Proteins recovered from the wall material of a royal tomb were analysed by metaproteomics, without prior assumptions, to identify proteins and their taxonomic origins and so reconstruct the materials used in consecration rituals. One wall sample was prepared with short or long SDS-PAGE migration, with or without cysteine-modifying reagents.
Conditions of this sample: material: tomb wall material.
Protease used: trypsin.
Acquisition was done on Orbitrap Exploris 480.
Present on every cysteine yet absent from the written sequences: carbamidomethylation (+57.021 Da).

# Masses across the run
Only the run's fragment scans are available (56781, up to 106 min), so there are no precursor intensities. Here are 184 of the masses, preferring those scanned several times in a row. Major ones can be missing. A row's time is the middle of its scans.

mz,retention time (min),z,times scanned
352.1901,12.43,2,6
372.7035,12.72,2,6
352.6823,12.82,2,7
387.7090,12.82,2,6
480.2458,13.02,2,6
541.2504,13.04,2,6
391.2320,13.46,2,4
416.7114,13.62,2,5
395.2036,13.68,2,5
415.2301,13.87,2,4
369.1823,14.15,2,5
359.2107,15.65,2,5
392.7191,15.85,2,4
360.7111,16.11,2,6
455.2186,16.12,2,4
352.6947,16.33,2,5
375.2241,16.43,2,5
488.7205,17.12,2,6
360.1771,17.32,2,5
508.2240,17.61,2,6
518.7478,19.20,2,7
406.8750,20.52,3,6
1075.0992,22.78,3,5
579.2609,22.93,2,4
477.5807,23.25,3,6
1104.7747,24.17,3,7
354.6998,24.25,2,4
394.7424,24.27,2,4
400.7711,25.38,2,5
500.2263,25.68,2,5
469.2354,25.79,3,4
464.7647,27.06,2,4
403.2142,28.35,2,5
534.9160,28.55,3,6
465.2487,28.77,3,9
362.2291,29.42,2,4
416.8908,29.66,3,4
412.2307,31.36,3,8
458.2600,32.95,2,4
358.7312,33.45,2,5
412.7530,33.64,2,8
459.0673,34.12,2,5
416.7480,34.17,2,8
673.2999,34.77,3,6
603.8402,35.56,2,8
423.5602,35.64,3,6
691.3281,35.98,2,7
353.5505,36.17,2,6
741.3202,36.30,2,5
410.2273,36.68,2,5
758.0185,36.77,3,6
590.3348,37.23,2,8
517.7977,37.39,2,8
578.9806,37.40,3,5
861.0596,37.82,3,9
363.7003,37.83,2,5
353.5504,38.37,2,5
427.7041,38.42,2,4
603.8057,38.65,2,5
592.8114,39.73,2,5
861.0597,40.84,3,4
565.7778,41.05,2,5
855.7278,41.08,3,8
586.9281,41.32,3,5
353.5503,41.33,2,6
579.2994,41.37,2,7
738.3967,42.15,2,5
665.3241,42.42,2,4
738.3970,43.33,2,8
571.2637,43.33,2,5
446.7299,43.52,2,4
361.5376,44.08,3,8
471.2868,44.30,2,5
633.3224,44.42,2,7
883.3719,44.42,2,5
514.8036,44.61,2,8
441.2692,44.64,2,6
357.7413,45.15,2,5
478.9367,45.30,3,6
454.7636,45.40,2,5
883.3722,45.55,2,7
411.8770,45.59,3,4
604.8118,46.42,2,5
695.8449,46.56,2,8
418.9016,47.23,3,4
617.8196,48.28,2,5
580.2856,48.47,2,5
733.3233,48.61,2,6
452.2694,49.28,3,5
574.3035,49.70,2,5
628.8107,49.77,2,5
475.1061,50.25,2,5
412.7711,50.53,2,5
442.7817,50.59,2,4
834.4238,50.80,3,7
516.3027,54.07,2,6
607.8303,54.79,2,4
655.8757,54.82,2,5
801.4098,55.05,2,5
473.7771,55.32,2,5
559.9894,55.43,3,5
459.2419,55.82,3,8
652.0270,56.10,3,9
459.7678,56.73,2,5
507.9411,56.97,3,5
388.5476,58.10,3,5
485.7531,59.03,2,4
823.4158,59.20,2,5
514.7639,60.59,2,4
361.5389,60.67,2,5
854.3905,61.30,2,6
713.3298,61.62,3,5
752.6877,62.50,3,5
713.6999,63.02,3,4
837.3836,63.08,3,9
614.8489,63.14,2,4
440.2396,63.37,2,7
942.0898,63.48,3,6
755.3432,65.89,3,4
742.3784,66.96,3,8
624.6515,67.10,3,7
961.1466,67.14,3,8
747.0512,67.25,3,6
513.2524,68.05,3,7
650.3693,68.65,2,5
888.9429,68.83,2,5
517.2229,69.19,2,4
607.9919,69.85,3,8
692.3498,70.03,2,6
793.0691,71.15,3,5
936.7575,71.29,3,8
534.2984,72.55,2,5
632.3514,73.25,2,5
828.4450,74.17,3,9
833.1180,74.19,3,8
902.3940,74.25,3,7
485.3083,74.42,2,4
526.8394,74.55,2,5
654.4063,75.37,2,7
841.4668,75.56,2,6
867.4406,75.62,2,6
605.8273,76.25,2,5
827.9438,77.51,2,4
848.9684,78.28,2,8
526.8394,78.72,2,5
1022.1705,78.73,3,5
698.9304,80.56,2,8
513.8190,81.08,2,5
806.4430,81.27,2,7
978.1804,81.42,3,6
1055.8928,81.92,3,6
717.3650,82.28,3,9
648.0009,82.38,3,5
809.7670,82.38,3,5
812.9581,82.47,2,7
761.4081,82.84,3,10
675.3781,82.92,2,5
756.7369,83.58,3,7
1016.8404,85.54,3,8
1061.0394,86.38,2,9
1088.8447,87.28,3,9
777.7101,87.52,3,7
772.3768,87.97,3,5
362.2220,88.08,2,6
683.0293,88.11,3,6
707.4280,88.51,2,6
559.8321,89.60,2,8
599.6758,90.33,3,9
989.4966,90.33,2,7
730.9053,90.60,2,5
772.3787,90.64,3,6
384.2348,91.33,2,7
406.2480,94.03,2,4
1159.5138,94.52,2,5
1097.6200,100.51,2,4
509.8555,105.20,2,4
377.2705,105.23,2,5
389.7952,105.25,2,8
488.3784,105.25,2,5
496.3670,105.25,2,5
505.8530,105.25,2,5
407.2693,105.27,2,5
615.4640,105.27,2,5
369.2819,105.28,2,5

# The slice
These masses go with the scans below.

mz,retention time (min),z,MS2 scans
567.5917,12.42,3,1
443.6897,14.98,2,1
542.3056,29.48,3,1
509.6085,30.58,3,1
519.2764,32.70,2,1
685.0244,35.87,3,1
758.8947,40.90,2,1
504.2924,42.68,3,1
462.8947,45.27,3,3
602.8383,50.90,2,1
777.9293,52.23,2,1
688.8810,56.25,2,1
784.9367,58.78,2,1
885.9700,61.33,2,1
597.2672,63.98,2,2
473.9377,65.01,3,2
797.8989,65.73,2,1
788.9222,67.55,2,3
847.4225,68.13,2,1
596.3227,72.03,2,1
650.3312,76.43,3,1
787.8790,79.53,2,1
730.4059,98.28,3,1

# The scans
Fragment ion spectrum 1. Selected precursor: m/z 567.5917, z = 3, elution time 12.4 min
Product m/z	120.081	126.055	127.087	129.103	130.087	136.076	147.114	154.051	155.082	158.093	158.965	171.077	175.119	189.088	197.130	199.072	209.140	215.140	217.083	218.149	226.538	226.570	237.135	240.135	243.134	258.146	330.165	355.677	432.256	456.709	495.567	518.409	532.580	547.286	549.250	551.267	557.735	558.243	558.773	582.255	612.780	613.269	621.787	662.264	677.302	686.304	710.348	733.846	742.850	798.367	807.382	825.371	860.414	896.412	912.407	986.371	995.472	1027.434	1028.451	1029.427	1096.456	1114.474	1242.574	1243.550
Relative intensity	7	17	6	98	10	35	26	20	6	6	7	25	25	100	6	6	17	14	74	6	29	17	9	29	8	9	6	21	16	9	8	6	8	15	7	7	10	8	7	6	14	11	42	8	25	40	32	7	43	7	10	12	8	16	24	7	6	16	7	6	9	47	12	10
Matched peaks: y1 at 147.114; y3 at 432.256; y4 at 547.286; y5 at 710.348; y5 2+ at 355.677; y6 at 825.371; y7 at 912.407; y7 2+ at 456.709; y8 at 1027.434; y9 at 1114.474; y9 2+ at 557.735; y10 at 1242.574; y10 2+ at 621.787; y11 2+ at 686.304; y12 2+ at 742.850; y12 3+ at 495.567; y13 2+ at 807.382; b2 at 217.083; b3 at 330.165; y1-H2O at 129.103; y1-NH3 at 130.087; y2-H2O at 258.146; y9-H2O at 1096.456; y10-H2O 2+ at 612.780; y10-NH3 2+ at 613.269; y11-H2O 2+ at 677.302; y12-H2O 2+ at 733.846; y13-H2O 2+ at 798.367; b2-H2O at 199.072; a2 at 189.088; EI-CO internal at 215.140; EI internal at 243.134; Y immonium at 136.076
Best candidate: SEIEKSDSDYDREK [0.99]

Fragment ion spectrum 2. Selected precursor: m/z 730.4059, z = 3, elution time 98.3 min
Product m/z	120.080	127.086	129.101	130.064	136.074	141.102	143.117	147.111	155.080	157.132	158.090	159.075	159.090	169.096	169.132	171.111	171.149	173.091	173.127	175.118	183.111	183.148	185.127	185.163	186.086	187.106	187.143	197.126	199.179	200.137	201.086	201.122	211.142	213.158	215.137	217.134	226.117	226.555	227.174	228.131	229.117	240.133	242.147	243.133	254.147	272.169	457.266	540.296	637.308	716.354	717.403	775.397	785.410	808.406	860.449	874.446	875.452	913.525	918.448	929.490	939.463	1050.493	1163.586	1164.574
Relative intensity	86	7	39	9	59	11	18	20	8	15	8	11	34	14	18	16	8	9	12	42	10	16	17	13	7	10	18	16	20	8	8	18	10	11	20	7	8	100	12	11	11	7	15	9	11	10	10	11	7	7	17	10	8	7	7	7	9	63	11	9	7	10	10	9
Matched peaks: y1 at 147.111; y7 at 717.403; y9 at 913.525; y9 2+ at 457.266; b2 at 227.174; b7 at 808.406; b9 at 1050.493; b10 at 1163.586; y1-H2O at 129.101; y2-NH3 at 187.106; y5-H2O 2+ at 243.133; b8-H2O at 918.448; a2 at 199.179; LGG internal at 228.131; PVTLE internal at 540.296; Y immonium at 136.074
Best candidate: LIMQ[Deamidated]YASQNIIPVTLELGGK [0.40] / another sequence or form [0.60]

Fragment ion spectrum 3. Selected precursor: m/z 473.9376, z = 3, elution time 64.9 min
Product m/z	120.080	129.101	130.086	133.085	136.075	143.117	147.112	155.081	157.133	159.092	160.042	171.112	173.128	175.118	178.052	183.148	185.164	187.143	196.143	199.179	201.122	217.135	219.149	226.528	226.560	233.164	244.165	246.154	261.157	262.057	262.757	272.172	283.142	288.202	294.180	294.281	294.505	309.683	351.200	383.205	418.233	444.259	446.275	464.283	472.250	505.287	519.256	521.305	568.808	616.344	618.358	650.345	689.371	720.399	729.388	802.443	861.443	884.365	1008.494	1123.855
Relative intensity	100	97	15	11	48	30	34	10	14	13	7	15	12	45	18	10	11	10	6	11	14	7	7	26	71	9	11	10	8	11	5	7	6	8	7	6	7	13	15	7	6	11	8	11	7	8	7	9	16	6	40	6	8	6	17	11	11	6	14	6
Matched peaks: y1 at 147.112; y2 at 294.180; y3 at 351.200; y4 at 464.283; y5 at 521.305; y5 2+ at 261.157; y6 at 618.358; y6 2+ at 309.683; y8 at 861.443; y10 2+ at 568.808; b2 at 171.112; b7 at 802.443; y1-H2O at 129.101; y1-NH3 at 130.086; y4-H2O at 446.275; y7-NH3 at 729.388; y11-H2O 2+ at 616.344; a2 at 143.117; PGLGF internal at 472.250; KFDQ internal at 519.256; F immonium at 120.080
Best candidate: IGIKFDQPGLGFK [0.99]

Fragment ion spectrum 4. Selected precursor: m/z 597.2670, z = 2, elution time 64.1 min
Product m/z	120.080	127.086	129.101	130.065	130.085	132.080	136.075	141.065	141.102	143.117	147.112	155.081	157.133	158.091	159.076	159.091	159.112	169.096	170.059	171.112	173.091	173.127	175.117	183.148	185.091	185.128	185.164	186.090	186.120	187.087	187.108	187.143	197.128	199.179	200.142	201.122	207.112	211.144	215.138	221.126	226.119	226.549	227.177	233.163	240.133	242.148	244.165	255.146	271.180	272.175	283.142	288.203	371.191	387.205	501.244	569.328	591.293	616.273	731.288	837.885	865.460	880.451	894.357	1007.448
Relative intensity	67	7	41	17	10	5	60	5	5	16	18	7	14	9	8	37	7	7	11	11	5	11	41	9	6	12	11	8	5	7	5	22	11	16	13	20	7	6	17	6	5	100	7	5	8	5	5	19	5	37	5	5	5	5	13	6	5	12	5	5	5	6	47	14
Matched peaks: y1 at 175.117; y3 at 501.244; y4 at 616.273; y5 at 731.288; y6 at 894.357; y7 at 1007.448; y1-NH3 at 158.091; a2 at 272.175; Y immonium at 136.075; W immonium at 159.091
Best candidate: WIYDDYYR [0.99]

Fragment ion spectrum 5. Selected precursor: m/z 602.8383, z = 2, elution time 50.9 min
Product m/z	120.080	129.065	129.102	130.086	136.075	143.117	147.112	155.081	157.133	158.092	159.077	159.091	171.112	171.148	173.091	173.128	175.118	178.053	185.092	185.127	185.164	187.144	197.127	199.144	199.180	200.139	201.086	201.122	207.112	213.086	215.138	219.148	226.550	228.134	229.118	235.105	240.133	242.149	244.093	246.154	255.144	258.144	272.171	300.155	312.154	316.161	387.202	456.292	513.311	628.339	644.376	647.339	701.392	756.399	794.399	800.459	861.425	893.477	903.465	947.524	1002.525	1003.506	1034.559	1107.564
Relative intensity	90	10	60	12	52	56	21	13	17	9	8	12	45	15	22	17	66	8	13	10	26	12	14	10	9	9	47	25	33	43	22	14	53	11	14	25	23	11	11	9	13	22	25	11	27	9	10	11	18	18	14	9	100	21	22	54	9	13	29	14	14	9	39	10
Matched peaks: y1 at 175.118; y2 at 246.154; y4 at 456.292; y6 at 644.376; y7 at 701.392; y8 at 800.459; y9 at 947.524; y10 at 1034.559; b2 at 171.112; b3 at 258.144; y1-NH3 at 158.092; b3-H2O at 240.133; b4-H2O at 387.202; a2 at 143.117; F immonium at 120.080
Best candidate: AVSFVGSTPIAR [0.99]

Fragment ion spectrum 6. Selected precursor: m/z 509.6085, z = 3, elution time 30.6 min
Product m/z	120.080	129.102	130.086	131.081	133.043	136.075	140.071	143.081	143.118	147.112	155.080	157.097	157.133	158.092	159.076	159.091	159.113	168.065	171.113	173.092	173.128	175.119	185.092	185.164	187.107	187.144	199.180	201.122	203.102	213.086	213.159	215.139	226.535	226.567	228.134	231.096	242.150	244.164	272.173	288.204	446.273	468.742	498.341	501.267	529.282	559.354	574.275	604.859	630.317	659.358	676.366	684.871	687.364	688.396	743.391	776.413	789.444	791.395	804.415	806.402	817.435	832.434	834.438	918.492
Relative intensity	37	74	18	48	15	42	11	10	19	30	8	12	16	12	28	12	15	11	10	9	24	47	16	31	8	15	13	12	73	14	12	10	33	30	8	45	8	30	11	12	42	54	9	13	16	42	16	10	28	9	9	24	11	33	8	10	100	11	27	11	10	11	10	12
Matched peaks: y1 at 147.112; y2 at 244.164; y6 at 630.317; y11 2+ at 604.859; y12 2+ at 684.871; b2 at 159.076; b5 at 574.275; b6 at 687.364; y1-H2O at 129.102; y1-NH3 at 130.086; y12-NH3 2+ at 676.366; a2 at 131.081; C(cam) immonium at 133.043
Best candidate: SACVRIPITGNNPK [0.99]

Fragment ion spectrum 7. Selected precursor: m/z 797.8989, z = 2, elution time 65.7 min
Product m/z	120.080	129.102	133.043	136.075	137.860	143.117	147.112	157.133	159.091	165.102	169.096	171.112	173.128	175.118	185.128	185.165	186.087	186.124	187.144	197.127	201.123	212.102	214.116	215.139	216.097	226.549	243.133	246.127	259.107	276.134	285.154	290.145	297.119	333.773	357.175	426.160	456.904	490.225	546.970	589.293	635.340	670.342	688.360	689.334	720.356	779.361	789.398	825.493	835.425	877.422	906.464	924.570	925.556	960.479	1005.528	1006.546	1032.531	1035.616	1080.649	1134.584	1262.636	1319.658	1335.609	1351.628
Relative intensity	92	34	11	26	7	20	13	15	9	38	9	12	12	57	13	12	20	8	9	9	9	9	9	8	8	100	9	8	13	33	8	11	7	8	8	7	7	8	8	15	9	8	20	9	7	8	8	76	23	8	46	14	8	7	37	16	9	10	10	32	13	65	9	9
Matched peaks: y1 at 175.118; y2 at 290.145; y4 at 490.225; y5 at 589.293; y6 at 688.360; y7 at 835.425; y8 at 906.464; y9 at 1005.528; y10 at 1134.584; y11 at 1262.636; y12 at 1319.658; b2 at 276.134; b2-NH3 at 259.107; VA-CO internal at 143.117; VA internal at 171.112; QG internal at 186.087; QEV internal at 357.175; F immonium at 120.080
Best candidate: FQGQEVAFVVAEDR [0.99]

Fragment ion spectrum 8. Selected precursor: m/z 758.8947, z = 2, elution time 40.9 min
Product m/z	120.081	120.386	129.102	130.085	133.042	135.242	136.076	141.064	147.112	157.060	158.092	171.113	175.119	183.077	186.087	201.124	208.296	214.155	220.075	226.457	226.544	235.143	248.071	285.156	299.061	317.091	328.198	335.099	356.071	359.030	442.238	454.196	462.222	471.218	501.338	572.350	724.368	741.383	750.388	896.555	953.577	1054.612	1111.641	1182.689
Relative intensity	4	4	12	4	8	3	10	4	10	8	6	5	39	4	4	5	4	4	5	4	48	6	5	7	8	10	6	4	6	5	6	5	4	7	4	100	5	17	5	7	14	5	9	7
Matched peaks: y1 at 147.112; y5 at 501.338; y9 at 896.555; y10 at 953.577; y11 at 1054.612; y12 at 1111.641; y13 at 1182.689; b2 at 248.071; b3 at 335.099; y1-H2O at 129.102; y1-NH3 at 130.085; b3-H2O at 317.091; a1 at 133.042; a2 at 220.075; prec-NH3 2+ at 750.388
Best candidate: CSSAGTGPAQVAVAIK [0.99]

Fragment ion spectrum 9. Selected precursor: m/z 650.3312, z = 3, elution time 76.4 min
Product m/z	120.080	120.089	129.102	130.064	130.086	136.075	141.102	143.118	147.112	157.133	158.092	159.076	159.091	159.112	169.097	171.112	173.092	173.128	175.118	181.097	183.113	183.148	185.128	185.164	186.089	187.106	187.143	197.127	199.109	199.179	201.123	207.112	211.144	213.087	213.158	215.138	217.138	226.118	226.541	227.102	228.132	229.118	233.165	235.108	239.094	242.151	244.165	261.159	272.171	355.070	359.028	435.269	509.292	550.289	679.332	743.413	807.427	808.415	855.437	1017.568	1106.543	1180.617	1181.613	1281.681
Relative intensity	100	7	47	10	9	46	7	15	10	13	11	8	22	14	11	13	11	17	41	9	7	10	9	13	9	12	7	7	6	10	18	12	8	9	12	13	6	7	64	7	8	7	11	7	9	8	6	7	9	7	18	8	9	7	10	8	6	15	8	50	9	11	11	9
Matched peaks: none made
Best candidate: unassigned

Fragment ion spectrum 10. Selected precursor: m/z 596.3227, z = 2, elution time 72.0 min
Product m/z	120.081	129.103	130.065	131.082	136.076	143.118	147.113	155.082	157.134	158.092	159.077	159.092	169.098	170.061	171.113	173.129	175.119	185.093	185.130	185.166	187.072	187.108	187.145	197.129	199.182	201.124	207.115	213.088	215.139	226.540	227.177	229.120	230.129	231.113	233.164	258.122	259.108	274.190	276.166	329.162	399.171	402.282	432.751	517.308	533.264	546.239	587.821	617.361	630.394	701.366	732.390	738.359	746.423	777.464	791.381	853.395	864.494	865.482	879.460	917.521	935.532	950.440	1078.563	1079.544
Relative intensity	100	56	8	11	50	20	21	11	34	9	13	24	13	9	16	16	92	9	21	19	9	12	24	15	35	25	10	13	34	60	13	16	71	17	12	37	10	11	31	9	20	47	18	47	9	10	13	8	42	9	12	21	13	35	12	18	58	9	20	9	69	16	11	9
Matched peaks: y1 at 175.119; y2 at 276.166; y5 at 617.361; y6 at 732.390; y7 at 879.460; y9 at 1078.563; b2 at 185.130; y1-NH3 at 158.092; a2 at 157.134; F immonium at 120.081
Best candidate: LAQFDILDTR [0.99]

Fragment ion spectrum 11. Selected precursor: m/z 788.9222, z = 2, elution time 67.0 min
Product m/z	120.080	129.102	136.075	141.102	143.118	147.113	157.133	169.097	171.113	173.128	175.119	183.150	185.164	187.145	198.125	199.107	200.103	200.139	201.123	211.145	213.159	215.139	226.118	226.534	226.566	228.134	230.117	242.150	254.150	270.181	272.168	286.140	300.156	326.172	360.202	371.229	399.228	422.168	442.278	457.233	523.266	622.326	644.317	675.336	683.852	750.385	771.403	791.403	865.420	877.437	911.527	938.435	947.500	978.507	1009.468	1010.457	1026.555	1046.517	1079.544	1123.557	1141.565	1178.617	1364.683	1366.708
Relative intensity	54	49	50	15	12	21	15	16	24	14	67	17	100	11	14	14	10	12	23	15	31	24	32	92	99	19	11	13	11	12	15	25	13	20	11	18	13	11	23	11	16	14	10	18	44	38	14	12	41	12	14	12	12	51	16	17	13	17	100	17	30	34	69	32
Matched peaks: y1 at 175.119; y4 at 360.202; y5 at 523.266; y6 at 622.326; y7 at 750.385; y8 at 865.420; y9 at 978.507; y10 at 1079.544; y11 at 1178.617; y13 at 1364.683; b2 at 213.159; b3 at 270.181; b4 at 399.228; a2 at 185.164; a4 at 371.229; GEV internal at 286.140; IGE internal at 300.156; Y immonium at 136.075
Best candidate: VIGEVTLDQVYGGAR [0.99]

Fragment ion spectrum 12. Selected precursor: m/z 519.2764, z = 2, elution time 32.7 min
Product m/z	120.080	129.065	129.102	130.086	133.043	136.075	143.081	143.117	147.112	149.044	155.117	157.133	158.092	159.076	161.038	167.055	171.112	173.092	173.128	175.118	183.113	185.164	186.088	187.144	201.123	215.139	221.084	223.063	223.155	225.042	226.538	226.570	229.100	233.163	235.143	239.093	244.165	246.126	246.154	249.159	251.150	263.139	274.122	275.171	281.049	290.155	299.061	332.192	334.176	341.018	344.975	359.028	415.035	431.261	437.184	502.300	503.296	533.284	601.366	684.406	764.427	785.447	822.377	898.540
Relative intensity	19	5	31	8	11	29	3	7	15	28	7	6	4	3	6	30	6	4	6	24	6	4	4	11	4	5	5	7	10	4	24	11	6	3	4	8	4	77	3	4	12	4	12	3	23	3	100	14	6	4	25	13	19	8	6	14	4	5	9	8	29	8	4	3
Matched peaks: y1 at 147.112; y2 at 275.171; y3 at 332.192; y4 at 431.261; y5 at 502.300; y6 at 601.366; y7 at 764.427; b2 at 274.122; b3 at 437.184; y1-H2O at 129.102; y1-NH3 at 130.086; a1 at 133.043; a2 at 246.126; YVA internal at 334.176; Y immonium at 136.075
Best candidate: CIYVAVGQK [0.99]

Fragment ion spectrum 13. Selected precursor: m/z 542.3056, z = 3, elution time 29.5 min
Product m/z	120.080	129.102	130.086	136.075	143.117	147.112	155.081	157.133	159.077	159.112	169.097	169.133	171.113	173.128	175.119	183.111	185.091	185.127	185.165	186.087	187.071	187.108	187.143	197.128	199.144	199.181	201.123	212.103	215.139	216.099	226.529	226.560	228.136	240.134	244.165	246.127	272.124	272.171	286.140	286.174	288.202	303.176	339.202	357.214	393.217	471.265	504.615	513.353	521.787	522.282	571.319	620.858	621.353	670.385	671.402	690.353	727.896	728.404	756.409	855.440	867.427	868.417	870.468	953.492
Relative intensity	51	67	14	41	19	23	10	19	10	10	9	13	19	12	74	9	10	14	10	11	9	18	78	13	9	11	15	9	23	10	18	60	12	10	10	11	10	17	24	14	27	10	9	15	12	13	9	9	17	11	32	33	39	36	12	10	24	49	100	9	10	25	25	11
Matched peaks: y1 at 175.119; y2 at 288.202; y6 2+ at 393.217; y8 2+ at 521.787; y9 2+ at 571.319; y10 2+ at 620.858; y11 2+ at 670.385; y12 2+ at 727.896; y13 2+ at 756.409; b2 at 171.113; b3 at 286.140; a2 at 143.117; GDV internal at 272.124; VKE-H2O internal at 339.202; VKE internal at 357.214; y10 2+ M+1 at 621.353
Best candidate: IGDVVVKEDRPEIR [0.99]

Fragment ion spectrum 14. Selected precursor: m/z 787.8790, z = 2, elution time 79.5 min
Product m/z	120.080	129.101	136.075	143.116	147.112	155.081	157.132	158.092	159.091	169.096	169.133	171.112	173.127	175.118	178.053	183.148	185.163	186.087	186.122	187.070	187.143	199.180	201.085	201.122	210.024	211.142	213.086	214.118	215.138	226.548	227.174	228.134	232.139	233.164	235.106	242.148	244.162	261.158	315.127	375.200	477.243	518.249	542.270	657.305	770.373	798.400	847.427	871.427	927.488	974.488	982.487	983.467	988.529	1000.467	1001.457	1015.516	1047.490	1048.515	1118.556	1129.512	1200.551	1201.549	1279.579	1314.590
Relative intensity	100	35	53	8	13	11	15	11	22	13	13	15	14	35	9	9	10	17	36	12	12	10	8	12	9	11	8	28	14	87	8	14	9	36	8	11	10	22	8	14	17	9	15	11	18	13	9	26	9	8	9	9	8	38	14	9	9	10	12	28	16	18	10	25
Matched peaks: y1 at 175.118; y2 at 232.139; y4 at 542.270; y6 at 770.373; y7 at 871.427; y8 at 1000.467; y9 at 1129.512; y10 at 1200.551; y11 at 1314.590; b2 at 261.158; b3 at 375.200; y1-NH3 at 158.092; a2 at 233.164; NAE internal at 315.127; F immonium at 120.080; Y immonium at 136.075; y10 M+1 at 1201.549
Best candidate: FLNAEETLDFYGR [0.99]

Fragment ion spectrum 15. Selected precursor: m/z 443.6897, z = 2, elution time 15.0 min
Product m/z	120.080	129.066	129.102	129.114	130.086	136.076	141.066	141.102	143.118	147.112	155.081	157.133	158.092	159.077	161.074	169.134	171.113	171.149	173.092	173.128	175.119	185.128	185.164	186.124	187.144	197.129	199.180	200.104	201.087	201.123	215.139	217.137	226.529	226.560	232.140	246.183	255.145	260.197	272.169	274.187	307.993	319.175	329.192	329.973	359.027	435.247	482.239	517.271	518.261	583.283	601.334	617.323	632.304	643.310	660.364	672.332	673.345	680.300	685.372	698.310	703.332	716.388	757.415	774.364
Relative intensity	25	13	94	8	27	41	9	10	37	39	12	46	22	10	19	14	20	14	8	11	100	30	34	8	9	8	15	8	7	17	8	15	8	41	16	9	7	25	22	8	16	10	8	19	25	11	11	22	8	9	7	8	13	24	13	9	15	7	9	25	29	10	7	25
Matched peaks: y1 at 175.119; y3 at 319.175; y4 at 482.239; y5 at 583.283; y6 at 698.310; y1-NH3 at 158.092; y6-H2O at 680.300; a2 at 161.074; R immonium at 129.114; Y immonium at 136.076
Best candidate: GMDTYGSR [0.99]

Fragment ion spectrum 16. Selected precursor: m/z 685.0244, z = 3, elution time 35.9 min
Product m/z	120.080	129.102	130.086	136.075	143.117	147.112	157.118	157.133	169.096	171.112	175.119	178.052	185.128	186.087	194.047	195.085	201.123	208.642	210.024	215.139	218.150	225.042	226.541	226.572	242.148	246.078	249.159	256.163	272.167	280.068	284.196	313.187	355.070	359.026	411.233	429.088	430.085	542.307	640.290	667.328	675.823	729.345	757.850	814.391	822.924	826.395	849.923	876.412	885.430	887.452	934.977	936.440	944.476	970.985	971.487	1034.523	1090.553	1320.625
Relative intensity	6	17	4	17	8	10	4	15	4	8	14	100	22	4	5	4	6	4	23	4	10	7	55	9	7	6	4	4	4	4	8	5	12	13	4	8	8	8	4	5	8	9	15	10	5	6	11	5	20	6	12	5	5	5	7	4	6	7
Matched peaks: y1 at 147.112; y2 at 218.150; y9 at 1090.553; y11 at 1320.625; y12 2+ at 729.345; y13 2+ at 757.850; y14 2+ at 814.391; y15 2+ at 849.923; y16 2+ at 885.430; y17 2+ at 934.977; b2 at 185.128; b3 at 284.196; y1-H2O at 129.102; y1-NH3 at 130.086; y2-NH3 at 201.123; y8-H2O at 971.487; a2 at 157.133; AVA internal at 242.148; AAL internal at 256.163; AVAA internal at 313.187
Best candidate: LAVAALGHTETEDREIEAK [0.99]

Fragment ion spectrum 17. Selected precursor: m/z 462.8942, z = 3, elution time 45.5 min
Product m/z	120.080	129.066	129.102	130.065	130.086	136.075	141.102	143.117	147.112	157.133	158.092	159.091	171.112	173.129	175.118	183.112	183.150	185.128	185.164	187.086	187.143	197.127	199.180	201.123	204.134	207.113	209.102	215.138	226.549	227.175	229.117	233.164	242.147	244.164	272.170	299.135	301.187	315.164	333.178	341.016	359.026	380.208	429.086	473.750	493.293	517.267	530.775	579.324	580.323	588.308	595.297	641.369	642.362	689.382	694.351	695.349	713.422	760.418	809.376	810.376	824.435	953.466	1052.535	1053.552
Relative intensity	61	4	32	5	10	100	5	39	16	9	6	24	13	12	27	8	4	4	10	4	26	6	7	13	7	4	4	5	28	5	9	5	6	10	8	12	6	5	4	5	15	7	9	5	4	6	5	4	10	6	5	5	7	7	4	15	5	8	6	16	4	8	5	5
Matched peaks: y1 at 147.112; y2 at 204.134; y3 at 333.178; y6 at 689.382; y7 at 760.418; y8 2+ at 473.750; y10 2+ at 530.775; y1-H2O at 129.102; y1-NH3 at 130.086; y3-H2O at 315.164; a2 at 299.135; Y immonium at 136.075; W immonium at 159.091
Best candidate: YYGGWADKIEGK [0.99]

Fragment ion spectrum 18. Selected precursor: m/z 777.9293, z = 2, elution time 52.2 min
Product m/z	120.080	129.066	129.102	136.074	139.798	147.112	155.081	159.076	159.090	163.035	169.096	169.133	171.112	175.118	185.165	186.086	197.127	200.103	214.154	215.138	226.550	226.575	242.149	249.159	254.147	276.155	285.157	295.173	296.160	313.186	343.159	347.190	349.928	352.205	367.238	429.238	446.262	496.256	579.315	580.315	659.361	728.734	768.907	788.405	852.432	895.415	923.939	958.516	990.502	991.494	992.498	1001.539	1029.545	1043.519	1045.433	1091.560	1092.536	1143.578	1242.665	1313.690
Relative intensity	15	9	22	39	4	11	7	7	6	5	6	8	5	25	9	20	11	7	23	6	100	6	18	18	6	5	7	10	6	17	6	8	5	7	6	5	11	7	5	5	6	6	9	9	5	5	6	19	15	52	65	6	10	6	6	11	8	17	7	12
Matched peaks: y1 at 147.112; y2 at 276.155; y3 at 347.190; y4 at 446.262; y7 at 659.361; y8 at 788.405; y10 at 958.516; y11 at 1029.545; y12 at 1143.578; y13 at 1242.665; y14 at 1313.690; b2 at 242.149; b3 at 313.186; y1-H2O at 129.102; y4-NH3 at 429.238; b3-H2O at 295.173; b3-NH3 at 296.160; b6-H2O at 579.315; b6-NH3 at 580.315; b11-H2O at 992.498; a2 at 214.154; prec-H2O 2+ at 768.907; AVN internal at 285.157; EGGV internal at 343.159
Best candidate: QIAVNAGLEGGVVAEK [0.99]

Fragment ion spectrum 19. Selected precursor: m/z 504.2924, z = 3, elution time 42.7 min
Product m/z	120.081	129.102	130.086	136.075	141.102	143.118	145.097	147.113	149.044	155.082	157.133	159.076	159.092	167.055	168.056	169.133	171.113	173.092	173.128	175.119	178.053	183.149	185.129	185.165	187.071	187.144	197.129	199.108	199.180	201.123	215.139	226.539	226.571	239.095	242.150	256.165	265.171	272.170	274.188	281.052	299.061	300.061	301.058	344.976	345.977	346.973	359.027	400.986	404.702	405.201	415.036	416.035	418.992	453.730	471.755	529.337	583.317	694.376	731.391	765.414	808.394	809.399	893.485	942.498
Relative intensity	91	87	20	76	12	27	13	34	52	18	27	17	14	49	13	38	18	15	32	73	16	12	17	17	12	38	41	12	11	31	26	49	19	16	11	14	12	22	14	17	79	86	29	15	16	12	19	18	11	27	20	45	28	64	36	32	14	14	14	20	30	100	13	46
Matched peaks: y1 at 175.119; y9 at 942.498; y9 2+ at 471.755; b2 at 215.139; b2-H2O at 197.129; a2 at 187.144
Best candidate: ITVVGVPDKVGEAAR [0.60] / another sequence or form [0.40]

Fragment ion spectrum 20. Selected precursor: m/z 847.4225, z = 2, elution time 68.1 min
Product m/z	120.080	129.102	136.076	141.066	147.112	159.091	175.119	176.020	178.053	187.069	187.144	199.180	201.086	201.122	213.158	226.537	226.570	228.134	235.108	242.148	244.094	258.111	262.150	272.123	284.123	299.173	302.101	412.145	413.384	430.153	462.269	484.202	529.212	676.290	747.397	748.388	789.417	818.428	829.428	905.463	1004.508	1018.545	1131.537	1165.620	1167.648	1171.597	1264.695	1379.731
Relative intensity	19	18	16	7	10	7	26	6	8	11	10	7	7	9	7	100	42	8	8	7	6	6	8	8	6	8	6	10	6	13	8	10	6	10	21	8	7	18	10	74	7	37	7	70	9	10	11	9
Matched peaks: y1 at 175.119; y2 at 262.150; y4 at 462.269; y7 at 747.397; y8 at 818.428; y9 at 905.463; y10 at 1018.545; y11 at 1165.620; y12 at 1264.695; y13 at 1379.731; b3 at 258.111; b5 at 430.153; b7 at 676.290; b5-H2O at 412.145; GE internal at 187.069; LS internal at 201.122; AGV internal at 228.134; GEG internal at 244.094; GDV internal at 272.123; F immonium at 120.080
Best candidate: AGEGDVFLSAGVETVSR [0.50] / AGEGDVFISAGVETVSR [0.50]
These differ only by I and L, which have the same mass.

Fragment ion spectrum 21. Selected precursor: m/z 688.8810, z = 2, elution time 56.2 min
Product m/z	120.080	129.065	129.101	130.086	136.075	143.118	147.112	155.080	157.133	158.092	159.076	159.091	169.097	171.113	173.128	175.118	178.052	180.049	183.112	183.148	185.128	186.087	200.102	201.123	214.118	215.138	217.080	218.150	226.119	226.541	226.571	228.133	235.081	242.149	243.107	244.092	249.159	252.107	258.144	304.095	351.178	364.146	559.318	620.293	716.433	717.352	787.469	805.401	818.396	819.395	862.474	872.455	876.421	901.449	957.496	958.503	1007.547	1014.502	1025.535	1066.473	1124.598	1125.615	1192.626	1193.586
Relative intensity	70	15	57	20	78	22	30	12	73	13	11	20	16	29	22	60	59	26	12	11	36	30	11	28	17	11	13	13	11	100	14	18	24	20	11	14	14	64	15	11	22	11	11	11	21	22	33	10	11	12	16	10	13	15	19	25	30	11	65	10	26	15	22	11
Matched peaks: y1 at 147.112; y2 at 218.150; y8 at 716.433; y9 at 787.469; y11 at 1007.547; y13 at 1192.626; b2 at 185.128; b3 at 242.149; y1-H2O at 129.101; y1-NH3 at 130.086; y2-NH3 at 201.123; b10-NH3 at 901.449; a2 at 157.133; GQG internal at 243.107; SGL internal at 258.144; Y immonium at 136.075
Best candidate: AIGQGYASGLAGIAK [0.99]

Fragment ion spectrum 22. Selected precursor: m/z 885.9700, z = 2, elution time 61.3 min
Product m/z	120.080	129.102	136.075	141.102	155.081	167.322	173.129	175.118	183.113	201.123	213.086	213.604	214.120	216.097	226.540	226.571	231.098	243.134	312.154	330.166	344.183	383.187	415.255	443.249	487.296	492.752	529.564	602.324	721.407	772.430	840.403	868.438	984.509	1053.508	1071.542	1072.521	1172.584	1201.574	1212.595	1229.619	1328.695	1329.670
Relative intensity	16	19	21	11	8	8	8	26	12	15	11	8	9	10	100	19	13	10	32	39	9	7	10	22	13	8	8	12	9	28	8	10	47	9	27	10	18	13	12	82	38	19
Matched peaks: y1 at 175.118; y4 at 487.296; y5 at 602.324; y9 at 984.509; y9 2+ at 492.752; y10 at 1071.542; y11 at 1172.584; y12 at 1229.619; b2 at 201.123; b3 at 330.166; b4 at 443.249; y12-NH3 at 1212.595; b2-H2O at 183.113; b3-H2O at 312.154; a2 at 173.129; a4 at 415.255; EI internal at 243.134
Best candidate: ISEIVGTSPEGVDQAIR [0.99]

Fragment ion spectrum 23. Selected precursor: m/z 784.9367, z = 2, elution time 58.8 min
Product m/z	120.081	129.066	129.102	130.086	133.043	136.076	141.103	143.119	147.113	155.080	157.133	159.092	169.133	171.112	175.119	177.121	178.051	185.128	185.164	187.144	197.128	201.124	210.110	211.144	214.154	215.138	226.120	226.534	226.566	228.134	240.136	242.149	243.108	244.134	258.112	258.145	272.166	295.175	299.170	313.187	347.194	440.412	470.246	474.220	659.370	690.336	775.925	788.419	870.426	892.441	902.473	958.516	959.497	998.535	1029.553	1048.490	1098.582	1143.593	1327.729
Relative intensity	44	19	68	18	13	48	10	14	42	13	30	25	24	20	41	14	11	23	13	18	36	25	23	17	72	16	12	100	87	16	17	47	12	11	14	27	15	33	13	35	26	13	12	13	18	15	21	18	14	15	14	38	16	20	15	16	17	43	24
Matched peaks: y1 at 147.113; y3 at 347.194; y7 at 659.370; y8 at 788.419; y10 at 958.516; y11 at 1029.553; y12 at 1143.593; y14 at 1327.729; b2 at 242.149; b3 at 313.187; y1-H2O at 129.102; y1-NH3 at 130.086; y2-H2O at 258.145; b3-H2O at 295.175; a2 at 214.154; prec-H2O 2+ at 775.925; NAG internal at 243.108; AIN internal at 299.170
Best candidate: QIAINAGLEGGVVAEK [0.99]

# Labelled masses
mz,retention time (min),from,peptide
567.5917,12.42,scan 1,SEIEKSDSDYDREK
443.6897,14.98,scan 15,GMDTYGSR
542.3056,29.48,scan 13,IGDVVVKEDRPEIR
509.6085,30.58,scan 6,SACVRIPITGNNPK
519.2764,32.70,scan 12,CIYVAVGQK
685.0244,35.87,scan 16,LAVAALGHTETEDREIEAK
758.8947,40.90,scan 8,CSSAGTGPAQVAVAIK
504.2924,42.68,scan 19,ITVVGVPDKVGEAAR (uncertain)
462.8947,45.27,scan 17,YYGGWADKIEGK
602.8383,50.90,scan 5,AVSFVGSTPIAR
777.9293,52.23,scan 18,QIAVNAGLEGGVVAEK
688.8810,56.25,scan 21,AIGQGYASGLAGIAK
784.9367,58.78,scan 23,QIAINAGLEGGVVAEK
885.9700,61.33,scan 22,ISEIVGTSPEGVDQAIR
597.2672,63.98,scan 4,WIYDDYYR
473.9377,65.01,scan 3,IGIKFDQPGLGFK
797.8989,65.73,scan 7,FQGQEVAFVVAEDR
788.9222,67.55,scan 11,VIGEVTLDQVYGGAR
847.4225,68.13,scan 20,AGEGDVFLSAGVETVSR (I or L uncertain)
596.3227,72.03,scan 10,LAQFDILDTR
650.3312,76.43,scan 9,unknown
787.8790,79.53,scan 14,FLNAEETLDFYGR
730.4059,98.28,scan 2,LIMQ[Deamidated]YASQNIIPVTLELGGK (only a guess)